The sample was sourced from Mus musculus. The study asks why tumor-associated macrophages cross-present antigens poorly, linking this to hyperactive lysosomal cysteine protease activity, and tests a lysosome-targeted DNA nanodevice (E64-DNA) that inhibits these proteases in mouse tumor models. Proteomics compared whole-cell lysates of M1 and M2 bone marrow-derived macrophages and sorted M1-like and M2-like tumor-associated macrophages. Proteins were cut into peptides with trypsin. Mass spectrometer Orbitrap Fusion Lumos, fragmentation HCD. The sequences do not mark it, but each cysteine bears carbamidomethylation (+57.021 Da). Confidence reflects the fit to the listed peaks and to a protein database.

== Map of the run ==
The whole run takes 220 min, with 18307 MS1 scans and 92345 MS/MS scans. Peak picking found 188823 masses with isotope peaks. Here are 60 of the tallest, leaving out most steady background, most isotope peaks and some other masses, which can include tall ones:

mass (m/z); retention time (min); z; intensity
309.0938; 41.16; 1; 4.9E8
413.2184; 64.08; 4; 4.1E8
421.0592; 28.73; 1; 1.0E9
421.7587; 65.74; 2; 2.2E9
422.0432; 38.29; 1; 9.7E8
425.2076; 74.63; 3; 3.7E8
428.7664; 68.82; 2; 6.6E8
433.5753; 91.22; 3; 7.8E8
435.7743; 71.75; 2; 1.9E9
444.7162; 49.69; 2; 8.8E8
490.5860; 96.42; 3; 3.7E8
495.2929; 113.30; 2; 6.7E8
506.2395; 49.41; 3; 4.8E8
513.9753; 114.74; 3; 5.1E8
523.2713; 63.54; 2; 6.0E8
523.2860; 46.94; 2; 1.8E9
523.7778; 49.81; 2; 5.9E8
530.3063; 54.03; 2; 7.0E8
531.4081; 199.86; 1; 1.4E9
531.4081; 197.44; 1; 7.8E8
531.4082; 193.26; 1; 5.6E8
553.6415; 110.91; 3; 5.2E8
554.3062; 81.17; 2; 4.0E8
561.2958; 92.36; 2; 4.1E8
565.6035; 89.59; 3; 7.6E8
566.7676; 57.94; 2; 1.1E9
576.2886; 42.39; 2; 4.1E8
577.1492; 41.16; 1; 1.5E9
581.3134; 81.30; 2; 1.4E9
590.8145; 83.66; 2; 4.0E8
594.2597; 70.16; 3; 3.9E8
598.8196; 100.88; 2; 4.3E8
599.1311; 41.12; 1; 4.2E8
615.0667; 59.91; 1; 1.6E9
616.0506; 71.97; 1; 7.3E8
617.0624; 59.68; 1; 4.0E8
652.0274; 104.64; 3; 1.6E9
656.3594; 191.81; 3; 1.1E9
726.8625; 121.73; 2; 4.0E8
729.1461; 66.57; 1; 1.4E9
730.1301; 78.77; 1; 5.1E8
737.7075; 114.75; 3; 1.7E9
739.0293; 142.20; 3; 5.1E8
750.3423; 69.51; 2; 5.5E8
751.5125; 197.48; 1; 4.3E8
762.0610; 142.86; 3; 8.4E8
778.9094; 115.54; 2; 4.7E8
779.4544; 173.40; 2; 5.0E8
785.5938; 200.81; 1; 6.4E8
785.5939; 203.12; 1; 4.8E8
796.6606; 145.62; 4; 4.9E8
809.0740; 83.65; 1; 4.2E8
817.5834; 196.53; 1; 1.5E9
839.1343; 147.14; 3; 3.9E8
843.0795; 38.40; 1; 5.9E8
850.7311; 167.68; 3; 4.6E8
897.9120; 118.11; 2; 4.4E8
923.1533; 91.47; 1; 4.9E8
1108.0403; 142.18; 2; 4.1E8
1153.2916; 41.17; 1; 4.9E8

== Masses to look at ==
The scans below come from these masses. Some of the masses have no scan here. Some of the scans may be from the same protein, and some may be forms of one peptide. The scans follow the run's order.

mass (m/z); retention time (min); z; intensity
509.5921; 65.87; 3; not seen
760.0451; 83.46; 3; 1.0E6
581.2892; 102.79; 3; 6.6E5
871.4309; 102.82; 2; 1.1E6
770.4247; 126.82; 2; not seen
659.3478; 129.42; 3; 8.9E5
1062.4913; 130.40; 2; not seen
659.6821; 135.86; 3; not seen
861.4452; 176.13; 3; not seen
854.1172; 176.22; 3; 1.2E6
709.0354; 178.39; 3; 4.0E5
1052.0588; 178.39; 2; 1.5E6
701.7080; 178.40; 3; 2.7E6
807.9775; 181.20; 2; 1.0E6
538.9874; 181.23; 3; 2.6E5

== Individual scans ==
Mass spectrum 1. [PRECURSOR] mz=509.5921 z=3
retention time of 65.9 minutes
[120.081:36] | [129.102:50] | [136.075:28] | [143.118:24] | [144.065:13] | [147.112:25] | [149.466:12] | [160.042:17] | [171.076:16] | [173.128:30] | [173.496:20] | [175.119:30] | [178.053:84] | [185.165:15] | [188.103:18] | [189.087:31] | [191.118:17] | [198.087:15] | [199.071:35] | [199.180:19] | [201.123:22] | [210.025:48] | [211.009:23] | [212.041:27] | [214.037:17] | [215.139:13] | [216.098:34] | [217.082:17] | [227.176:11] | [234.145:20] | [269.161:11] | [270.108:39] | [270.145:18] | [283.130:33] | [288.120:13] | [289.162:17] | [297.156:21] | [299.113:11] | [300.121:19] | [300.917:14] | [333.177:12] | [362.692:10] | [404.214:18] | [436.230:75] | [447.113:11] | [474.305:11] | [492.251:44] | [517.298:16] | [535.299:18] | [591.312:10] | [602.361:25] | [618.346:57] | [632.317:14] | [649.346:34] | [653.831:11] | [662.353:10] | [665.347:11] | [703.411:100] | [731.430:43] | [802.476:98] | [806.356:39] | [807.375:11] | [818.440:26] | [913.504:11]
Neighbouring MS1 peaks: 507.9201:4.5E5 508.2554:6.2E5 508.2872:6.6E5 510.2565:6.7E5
Potential peptides:
1. LDKYAASENVFNR [0.99]
Source protein: Serine/threonine-protein phosphatase 4 regulatory subunit 1 (Ppp4r1, Q8K2V1)
Matched peaks: 120.081 -> Imm-F | 136.075 -> Imm-Y | 175.119 -> y1 | 201.123 -> a2 | 289.162 -> y2 | 436.230 -> y3 | 535.299 -> y4 | 591.312 -> b5 | 632.317 -> y5-NH3 | 649.346 -> y5 | 662.353 -> b6

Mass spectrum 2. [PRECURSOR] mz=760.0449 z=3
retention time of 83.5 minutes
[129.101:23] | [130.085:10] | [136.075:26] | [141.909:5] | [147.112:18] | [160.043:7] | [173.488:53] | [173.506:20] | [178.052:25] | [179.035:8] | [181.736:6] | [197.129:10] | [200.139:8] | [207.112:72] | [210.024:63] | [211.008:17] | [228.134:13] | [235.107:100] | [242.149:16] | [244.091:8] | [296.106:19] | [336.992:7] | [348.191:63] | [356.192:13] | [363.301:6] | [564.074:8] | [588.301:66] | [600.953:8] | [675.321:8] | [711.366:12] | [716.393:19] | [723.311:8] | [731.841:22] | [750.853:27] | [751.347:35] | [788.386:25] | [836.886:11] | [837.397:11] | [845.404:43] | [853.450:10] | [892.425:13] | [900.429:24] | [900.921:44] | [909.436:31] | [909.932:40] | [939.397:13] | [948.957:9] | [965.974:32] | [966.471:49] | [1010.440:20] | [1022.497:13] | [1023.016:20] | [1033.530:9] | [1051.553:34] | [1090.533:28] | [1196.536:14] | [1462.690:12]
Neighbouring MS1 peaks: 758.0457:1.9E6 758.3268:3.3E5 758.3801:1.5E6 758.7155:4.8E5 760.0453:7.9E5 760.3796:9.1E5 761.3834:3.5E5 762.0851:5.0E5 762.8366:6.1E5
Potential peptides:
1. AYLLQNLNEEGSTEKPSQEK [0.99]
Source protein: E3 ubiquitin-protein ligase UBR4 (Ubr4, A2AN08)
Matched peaks: 129.101 -> y1-H2O | 130.085 -> y1-NH3 | 136.075 -> Imm-Y | 147.112 -> y1 | 200.139 -> internal NL-CO | 207.112 -> a2 | 228.134 -> internal NL | 235.107 -> b2 | 242.149 -> internal LQ | 348.191 -> b3 | 356.192 -> internal LQN | 588.301 -> y5 | 716.393 -> y6 | 723.311 -> y13-NH3 2+ | 731.841 -> y13 2+ | 788.386 -> y14 2+ | 836.886 -> y15-NH3 2+ | 837.397 -> b15-NH3 2+ | 845.404 -> y15 2+ | 900.429 -> y16-H2O 2+ | 900.921 -> y16-NH3 2+ | 909.436 -> y16 2+ | 909.932 -> y16 2+ iso1 | 965.974 -> y17 2+ | 966.471 -> y17 2+ iso1 | 1022.497 -> y18 2+ | 1033.530 -> y9 | 1090.533 -> y10 | 1462.690 -> y13

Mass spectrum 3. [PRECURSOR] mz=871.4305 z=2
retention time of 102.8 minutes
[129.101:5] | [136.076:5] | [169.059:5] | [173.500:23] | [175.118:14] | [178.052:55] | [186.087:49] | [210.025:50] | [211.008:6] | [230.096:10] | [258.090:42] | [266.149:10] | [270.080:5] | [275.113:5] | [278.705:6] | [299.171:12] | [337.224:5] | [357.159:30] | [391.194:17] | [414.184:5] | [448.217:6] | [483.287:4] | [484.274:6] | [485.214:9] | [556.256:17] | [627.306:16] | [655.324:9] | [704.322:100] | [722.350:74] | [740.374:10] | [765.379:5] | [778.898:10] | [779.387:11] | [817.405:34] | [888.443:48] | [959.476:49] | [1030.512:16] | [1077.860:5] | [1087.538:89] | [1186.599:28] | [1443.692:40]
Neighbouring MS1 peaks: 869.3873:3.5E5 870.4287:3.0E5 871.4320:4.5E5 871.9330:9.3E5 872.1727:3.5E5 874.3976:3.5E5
Potential peptides:
1. ANLPCVGAAALPTDSER [0.99]
Source protein: Cysteine protease (Atg4b, A0A0R4J065)
Matched peaks: 169.059 -> b2-NH3 | 175.118 -> y1 | 186.087 -> b2 | 230.096 -> internal PC-CO | 258.090 -> internal PC | 299.171 -> b3 | 357.159 -> internal PCV | 391.194 -> y3 | 414.184 -> internal PCVG | 556.256 -> b5 | 655.324 -> b6 | 704.322 -> y6 | 722.350 -> y14 2+ | 765.379 -> b8-H2O | 778.898 -> y15 2+ | 817.405 -> y7 | 888.443 -> y8 | 959.476 -> y9 | 1030.512 -> y10 | 1087.538 -> y11 | 1186.599 -> y12 | 1443.692 -> y14

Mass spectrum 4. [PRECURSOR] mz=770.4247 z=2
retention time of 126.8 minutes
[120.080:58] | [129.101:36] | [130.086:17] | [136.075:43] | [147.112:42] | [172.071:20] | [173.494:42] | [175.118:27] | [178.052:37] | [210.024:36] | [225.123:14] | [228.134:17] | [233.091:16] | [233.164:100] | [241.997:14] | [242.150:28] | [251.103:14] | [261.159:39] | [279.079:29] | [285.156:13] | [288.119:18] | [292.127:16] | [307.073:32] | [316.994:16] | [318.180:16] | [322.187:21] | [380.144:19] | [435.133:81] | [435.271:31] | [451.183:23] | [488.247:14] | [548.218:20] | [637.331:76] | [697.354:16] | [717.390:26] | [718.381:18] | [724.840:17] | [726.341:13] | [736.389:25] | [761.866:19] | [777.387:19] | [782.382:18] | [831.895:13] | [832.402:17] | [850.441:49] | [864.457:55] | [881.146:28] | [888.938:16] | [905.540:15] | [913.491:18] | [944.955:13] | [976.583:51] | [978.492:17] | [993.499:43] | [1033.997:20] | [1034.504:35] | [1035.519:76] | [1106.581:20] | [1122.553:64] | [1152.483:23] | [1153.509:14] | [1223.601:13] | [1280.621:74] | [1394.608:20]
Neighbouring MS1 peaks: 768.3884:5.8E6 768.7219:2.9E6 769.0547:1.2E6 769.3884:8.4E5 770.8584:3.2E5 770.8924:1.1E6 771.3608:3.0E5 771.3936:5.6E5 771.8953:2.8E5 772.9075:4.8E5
Potential peptides:
1. YSEAIAQYQLIIK [0.90]
Source protein: Superkiller complex protein 3 (Skic3, F8VPK0)
Matched peaks: 129.101 -> y1-H2O | 130.086 -> y1-NH3 | 136.075 -> Imm-Y | 147.112 -> y1 | 233.091 -> b2-H2O | 251.103 -> b2 | 380.144 -> b3 | 451.183 -> b4 | 905.540 -> y7 | 976.583 -> y8
Likely co-fragmented peptide: FLGTSGQNVSDIFR, charge 2, m/z 770.89; its peaks: 175.118 -> y1 | 261.159 -> b2 | 318.180 -> b3 | 322.187 -> y2 | 435.271 -> y3 | 637.331 -> y5 | 850.441 -> y7 | 978.492 -> y8 | 1035.519 -> y9 | 1122.553 -> y10 | 1223.601 -> y11 | 1280.621 -> y12

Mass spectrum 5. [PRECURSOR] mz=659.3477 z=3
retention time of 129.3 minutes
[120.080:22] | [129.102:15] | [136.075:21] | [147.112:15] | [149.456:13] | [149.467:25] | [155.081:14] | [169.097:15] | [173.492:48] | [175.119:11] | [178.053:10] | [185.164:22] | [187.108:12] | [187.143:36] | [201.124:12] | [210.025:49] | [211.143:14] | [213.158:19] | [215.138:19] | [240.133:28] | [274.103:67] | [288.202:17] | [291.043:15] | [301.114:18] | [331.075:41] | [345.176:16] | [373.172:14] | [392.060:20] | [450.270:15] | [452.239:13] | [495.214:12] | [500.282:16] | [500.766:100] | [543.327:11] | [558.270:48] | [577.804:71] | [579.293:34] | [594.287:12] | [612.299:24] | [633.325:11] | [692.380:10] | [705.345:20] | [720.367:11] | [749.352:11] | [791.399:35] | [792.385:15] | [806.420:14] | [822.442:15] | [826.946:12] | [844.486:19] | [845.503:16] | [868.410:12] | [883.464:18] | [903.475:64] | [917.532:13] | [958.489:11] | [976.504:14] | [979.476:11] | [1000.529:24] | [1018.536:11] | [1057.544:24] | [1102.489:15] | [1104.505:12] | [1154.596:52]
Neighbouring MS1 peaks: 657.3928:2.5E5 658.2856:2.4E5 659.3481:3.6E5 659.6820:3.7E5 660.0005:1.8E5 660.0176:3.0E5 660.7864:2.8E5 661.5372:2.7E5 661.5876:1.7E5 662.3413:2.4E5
Potential peptides:
1. TGDVPAAPLPGPPNITMATR [0.99]
Source protein: Serine/threonine-protein phosphatase 4 regulatory subunit 1 (Ppp4r1, Q8K2V1)
Matched peaks: 175.119 -> y1 | 240.133 -> internal PAA | 274.103 -> b3 | 345.176 -> a4 | 373.172 -> b4 | 450.270 -> internal PAAPL | 452.239 -> y8 2+ | 500.766 -> y9 2+ | 577.804 -> y11 2+ | 579.293 -> y5 | 594.287 -> b7-H2O | 612.299 -> b7 | 692.380 -> y6 | 806.420 -> y7 | 822.442 -> b9 | 903.475 -> y8 | 958.489 -> b11-H2O | 976.504 -> b11 | 1000.529 -> y9 | 1057.544 -> y10 | 1154.596 -> y11

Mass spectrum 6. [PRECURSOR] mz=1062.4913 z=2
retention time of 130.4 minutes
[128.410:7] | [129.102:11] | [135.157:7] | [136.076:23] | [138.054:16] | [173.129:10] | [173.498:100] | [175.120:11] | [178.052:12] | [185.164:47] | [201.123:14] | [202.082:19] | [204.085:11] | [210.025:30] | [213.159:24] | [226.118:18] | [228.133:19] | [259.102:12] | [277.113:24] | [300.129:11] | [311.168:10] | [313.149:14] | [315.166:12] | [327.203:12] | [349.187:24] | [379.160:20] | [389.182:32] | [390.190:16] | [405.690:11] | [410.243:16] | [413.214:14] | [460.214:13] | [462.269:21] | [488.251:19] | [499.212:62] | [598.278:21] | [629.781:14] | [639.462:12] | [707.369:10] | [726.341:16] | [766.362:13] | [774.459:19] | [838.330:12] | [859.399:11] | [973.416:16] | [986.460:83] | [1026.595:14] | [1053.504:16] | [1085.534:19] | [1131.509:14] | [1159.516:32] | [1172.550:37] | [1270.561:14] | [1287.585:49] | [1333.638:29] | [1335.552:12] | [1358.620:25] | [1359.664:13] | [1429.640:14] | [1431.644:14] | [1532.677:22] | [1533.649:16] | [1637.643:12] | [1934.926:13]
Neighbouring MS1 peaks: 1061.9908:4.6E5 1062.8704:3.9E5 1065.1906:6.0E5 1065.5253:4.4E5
Potential peptides: not identified

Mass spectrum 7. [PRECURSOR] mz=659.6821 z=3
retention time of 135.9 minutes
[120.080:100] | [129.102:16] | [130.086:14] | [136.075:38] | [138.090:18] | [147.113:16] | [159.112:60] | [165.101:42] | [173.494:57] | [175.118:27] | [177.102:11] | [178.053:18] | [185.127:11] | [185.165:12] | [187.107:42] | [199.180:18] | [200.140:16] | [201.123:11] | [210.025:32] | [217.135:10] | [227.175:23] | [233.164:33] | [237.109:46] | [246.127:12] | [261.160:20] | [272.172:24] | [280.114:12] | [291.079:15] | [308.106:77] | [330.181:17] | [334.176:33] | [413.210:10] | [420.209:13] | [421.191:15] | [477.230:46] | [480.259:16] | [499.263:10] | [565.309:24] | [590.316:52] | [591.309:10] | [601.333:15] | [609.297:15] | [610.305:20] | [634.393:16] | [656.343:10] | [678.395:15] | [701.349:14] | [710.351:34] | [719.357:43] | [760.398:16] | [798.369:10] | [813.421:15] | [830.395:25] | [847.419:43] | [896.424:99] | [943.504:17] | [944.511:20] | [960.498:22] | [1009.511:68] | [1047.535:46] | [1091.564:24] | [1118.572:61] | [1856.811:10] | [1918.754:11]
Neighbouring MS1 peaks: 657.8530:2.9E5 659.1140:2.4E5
Potential peptides:
1. SVFIAQNVASLQELGGSEK [0.99]
Source protein: E3 ubiquitin-protein ligase UBR4 (Ubr4, A2AN08)
Matched peaks: 120.080 -> Imm-F | 129.102 -> y1-H2O | 130.086 -> y1-NH3 | 147.113 -> y1 | 159.112 -> a2 | 187.107 -> b2 | 334.176 -> b3 | 420.209 -> y4 | 477.230 -> y5 | 590.316 -> y6 | 701.349 -> y7-H2O | 719.357 -> y7 | 760.398 -> b7 | 813.421 -> y16-H2O 2+ | 830.395 -> y8-NH3 | 847.419 -> y8 | 960.498 -> y9 | 1047.535 -> y10 | 1118.572 -> y11
Likely co-fragmented peptide: FCIWTESAFR, charge 2, m/z 658.81; its peaks: 175.118 -> y1 | 308.106 -> b2 | 421.191 -> b3 | 480.259 -> y4 | 609.297 -> y5 | 710.351 -> y6 | 896.424 -> y7 | 1009.511 -> y8

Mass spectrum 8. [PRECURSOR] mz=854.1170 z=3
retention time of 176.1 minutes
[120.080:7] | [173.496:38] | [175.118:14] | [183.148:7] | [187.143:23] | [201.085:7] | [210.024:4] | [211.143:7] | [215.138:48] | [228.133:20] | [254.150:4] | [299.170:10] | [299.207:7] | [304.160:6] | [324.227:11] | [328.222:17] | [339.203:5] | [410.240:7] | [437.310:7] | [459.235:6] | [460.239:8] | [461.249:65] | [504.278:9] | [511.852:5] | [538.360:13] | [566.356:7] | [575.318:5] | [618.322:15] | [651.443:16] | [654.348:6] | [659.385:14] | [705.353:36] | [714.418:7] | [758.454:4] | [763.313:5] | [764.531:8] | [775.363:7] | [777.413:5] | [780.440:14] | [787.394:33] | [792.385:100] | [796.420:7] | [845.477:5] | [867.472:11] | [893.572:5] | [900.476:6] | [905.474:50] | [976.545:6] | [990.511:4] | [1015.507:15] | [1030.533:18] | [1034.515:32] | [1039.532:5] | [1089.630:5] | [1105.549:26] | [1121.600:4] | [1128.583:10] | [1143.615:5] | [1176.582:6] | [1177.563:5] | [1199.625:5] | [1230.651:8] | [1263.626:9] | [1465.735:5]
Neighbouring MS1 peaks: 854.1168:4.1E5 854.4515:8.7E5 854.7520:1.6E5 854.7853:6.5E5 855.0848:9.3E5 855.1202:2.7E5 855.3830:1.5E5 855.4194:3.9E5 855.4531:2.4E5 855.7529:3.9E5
Potential peptides:
1. TLLPLLLESSTESAAEISSNSLER [0.99]
Source protein: E3 ubiquitin-protein ligase UBR4 (Ubr4, A2AN08)
Matched peaks: 175.118 -> y1 | 183.148 -> internal LP-CO | 187.143 -> a2 | 201.085 -> internal AE | 211.143 -> internal LP | 215.138 -> b2 | 304.160 -> y2 | 324.227 -> internal LLP | 328.222 -> b3 | 437.310 -> internal LLPL | 504.278 -> y4 | 538.360 -> b5 | 566.356 -> internal PLLLE | 618.322 -> y5 | 651.443 -> b6 | 705.353 -> y6 | 764.531 -> b7 | 775.363 -> y7-NH3 | 792.385 -> y7 | 893.572 -> b8 | 905.474 -> y8 | 1034.515 -> y9 | 1105.549 -> y10 | 1176.582 -> y11 | 1263.626 -> y12
Likely co-fragmented peptide: VGAVASLIQSVASFSIYSPHTGIQK, charge 3, m/z 854.13; its peaks: 228.133 -> b3 | 780.440 -> y7 | 867.472 -> y8 | 1030.533 -> y9 | 1143.615 -> y10 | 1230.651 -> y11

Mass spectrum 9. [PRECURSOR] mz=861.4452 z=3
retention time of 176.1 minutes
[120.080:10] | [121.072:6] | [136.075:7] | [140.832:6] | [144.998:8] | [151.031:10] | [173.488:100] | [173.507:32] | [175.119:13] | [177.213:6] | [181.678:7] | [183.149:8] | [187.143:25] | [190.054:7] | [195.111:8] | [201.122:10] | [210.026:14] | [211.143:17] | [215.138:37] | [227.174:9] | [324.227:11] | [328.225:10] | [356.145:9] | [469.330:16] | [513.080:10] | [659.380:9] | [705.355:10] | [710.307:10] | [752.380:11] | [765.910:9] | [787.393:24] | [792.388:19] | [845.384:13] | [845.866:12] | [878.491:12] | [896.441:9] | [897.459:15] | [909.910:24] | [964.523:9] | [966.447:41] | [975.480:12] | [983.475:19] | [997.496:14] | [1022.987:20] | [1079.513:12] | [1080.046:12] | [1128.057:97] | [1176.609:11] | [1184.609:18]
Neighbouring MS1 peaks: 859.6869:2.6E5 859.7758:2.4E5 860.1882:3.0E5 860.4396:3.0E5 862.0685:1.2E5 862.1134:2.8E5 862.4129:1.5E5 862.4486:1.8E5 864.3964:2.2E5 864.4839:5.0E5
Potential peptides:
1. TLLPLLLESSTESAAEISSNSLER + a sodium ion in place of a proton (+21.982 Da) (site open) [0.40]
Source protein: E3 ubiquitin-protein ligase UBR4 (Ubr4, A2AN08), if the peptide is right
Matched peaks: 175.119 -> y1 | 183.149 -> internal LP-CO | 187.143 -> a2 | 201.122 -> internal IS | 211.143 -> internal LP | 215.138 -> b2 | 227.174 -> internal LL | 324.227 -> internal LLP | 328.225 -> b3 | 705.355 -> y6 | 752.380 -> y21 3+ | 792.388 -> y7 | 845.384 -> y16 2+ | 909.910 -> y17 2+ | 966.447 -> y18 2+ | 1022.987 -> y19 2+ | 1128.057 -> y21 2+ | 1184.609 -> y22 2+

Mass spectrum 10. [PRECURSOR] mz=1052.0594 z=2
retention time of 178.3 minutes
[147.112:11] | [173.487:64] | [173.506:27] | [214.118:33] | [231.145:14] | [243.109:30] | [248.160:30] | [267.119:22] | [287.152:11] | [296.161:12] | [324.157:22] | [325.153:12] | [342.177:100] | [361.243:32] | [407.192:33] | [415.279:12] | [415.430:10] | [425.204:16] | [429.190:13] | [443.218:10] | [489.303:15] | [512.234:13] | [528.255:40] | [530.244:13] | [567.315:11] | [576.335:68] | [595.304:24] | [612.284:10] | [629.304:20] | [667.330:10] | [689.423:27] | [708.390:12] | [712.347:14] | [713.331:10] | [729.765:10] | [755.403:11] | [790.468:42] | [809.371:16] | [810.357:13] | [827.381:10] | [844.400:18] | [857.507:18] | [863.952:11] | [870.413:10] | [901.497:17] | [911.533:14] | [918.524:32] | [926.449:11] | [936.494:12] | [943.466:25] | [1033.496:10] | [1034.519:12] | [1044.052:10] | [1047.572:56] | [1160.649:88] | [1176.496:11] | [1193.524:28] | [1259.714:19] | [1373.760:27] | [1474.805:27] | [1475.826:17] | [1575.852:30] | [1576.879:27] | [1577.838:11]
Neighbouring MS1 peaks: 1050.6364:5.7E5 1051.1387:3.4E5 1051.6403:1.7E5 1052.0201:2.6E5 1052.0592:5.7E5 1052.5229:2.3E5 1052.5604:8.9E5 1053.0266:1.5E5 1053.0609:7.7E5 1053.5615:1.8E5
Potential peptides:
1. VNQWTTNVLEQTLSQLTK [0.99]
Source protein: Dynein light chain Tctex-type 1 (Dynlt1, P51807)
Matched peaks: 147.112 -> y1 | 214.118 -> b2 | 243.109 -> internal NQ | 248.160 -> y2 | 325.153 -> b3-NH3 | 342.177 -> b3 | 361.243 -> y3 | 429.190 -> internal NQW | 489.303 -> y4 | 528.255 -> b4 | 576.335 -> y5 | 612.284 -> b5-NH3 | 629.304 -> b5 | 689.423 -> y6 | 712.347 -> b6-H2O | 713.331 -> b6-NH3 | 790.468 -> y7 | 844.400 -> b7 | 901.497 -> y8-NH3 | 918.524 -> y8 | 936.494 -> y16-H2O 2+ | 943.466 -> b8 | 1047.572 -> y9 | 1160.649 -> y10 | 1259.714 -> y11 | 1373.760 -> y12 | 1474.805 -> y13 | 1575.852 -> y14

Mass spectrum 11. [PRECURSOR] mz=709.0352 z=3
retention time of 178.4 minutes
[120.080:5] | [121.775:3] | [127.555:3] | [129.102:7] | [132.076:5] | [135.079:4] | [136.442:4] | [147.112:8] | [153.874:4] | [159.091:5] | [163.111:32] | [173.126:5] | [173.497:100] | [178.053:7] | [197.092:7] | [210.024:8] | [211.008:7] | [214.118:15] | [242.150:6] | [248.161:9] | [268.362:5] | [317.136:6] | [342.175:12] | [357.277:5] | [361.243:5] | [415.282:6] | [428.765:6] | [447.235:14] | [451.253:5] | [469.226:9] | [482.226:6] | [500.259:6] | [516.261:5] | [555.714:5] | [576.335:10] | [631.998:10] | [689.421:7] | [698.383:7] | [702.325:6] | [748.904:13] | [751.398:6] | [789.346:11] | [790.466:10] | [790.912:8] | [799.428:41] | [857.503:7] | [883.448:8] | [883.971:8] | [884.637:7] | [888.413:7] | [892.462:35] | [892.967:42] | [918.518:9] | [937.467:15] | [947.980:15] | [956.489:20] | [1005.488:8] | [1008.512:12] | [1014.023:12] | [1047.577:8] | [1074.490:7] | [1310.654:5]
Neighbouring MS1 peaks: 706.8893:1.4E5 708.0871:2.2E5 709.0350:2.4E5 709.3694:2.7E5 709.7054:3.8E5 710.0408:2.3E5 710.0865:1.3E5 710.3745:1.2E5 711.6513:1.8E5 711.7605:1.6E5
Against scan 10, the neutral mass is about 21.98 Da heavier. The peaks in common include that scan's b3, y1, y2, y3, y5, y6, y7 and y8.
Potential peptides:
1. VNQWTTNVLEQTLSQLTK plus a sodium ion in place of a proton (+21.982 Da), site not determined [0.90]
Source protein: Dynein light chain Tctex-type 1 (Dynlt1, P51807)
Matched peaks: 129.102 -> y1-H2O | 147.112 -> y1 | 159.091 -> Imm-W | 197.092 -> b2-NH3 | 214.118 -> b2 | 248.161 -> y2 | 342.175 -> b3 | 361.243 -> y3 | 451.253 -> y8-NH3 2+ | 576.335 -> y5 | 689.421 -> y6 | 698.383 -> y12 2+ | 748.904 -> y13 2+ | 790.466 -> y7 | 790.912 -> y14-NH3 2+ | 799.428 -> y14 2+ | 883.448 -> y15-H2O 2+ | 892.462 -> y15 2+ | 892.967 -> y15 2+ iso1 | 918.518 -> y8 | 947.980 -> y16-NH3 2+ | 956.489 -> y16 2+

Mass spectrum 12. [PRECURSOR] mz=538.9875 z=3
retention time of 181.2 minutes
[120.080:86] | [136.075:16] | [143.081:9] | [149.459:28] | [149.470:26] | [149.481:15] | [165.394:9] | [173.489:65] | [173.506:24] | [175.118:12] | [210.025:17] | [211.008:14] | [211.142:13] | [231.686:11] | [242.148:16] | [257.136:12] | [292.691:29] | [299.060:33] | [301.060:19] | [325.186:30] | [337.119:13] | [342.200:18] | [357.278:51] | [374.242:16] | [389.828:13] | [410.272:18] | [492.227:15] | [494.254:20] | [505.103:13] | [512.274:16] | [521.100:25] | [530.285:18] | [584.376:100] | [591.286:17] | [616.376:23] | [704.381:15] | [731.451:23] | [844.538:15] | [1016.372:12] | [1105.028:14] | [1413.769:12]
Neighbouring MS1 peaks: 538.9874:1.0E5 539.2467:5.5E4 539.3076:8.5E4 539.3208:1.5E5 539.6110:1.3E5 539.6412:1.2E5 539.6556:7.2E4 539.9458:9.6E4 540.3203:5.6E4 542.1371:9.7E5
Potential peptides:
1. STLEVLQLFPINIK [0.90]
Source protein: E3 ubiquitin-protein ligase UBR4 (Ubr4, A2AN08)
Matched peaks: 120.080 -> Imm-F | 292.691 -> y5 2+ | 325.186 -> internal PIN | 374.242 -> y3 | 512.274 -> b5-H2O | 530.285 -> b5 | 584.376 -> y5 | 731.451 -> y6 | 844.538 -> y7

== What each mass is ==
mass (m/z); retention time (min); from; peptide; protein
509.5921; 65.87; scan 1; LDKYAASENVFNR; Ppp4r1
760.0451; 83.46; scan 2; AYLLQNLNEEGSTEKPSQEK; Ubr4
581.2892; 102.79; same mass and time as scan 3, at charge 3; ANLPCVGAAALPTDSER; Atg4b
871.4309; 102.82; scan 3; ANLPCVGAAALPTDSER; Atg4b
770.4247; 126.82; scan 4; YSEAIAQYQLIIK; Skic3
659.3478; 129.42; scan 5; TGDVPAAPLPGPPNITMATR; Ppp4r1
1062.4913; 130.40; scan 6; unlabelled; -
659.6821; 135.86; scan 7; SVFIAQNVASLQELGGSEK; Ubr4
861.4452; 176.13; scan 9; TLLPLLLESSTESAAEISSNSLER with a sodium ion in place of a proton (+21.982 Da) (unlocalised) (only a guess); Ubr4, if the peptide is right
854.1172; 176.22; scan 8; TLLPLLLESSTESAAEISSNSLER; Ubr4
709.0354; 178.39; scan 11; VNQWTTNVLEQTLSQLTK with a sodium ion in place of a proton (+21.982 Da); the site is not settled; Dynlt1
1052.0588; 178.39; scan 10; VNQWTTNVLEQTLSQLTK; Dynlt1
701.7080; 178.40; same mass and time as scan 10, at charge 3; VNQWTTNVLEQTLSQLTK; Dynlt1
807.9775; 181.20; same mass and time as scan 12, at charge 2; STLEVLQLFPINIK; Ubr4
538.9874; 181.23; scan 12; STLEVLQLFPINIK; Ubr4

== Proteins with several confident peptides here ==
- Scans 1 and 5: 2 peptides of Serine/threonine-protein phosphatase 4 regulatory subunit 1 (Ppp4r1, Q8K2V1). These scans cover residues 51-63 and 486-505 of its 951 residues.
- Scans 2, 7, 8 and 12: 4 peptides of E3 ubiquitin-protein ligase UBR4 (Ubr4, A2AN08). These scans cover residues 237-255, 1174-1193, 1312-1335 and 2137-2150 of its 5180 residues. Scan 9 may belong here too.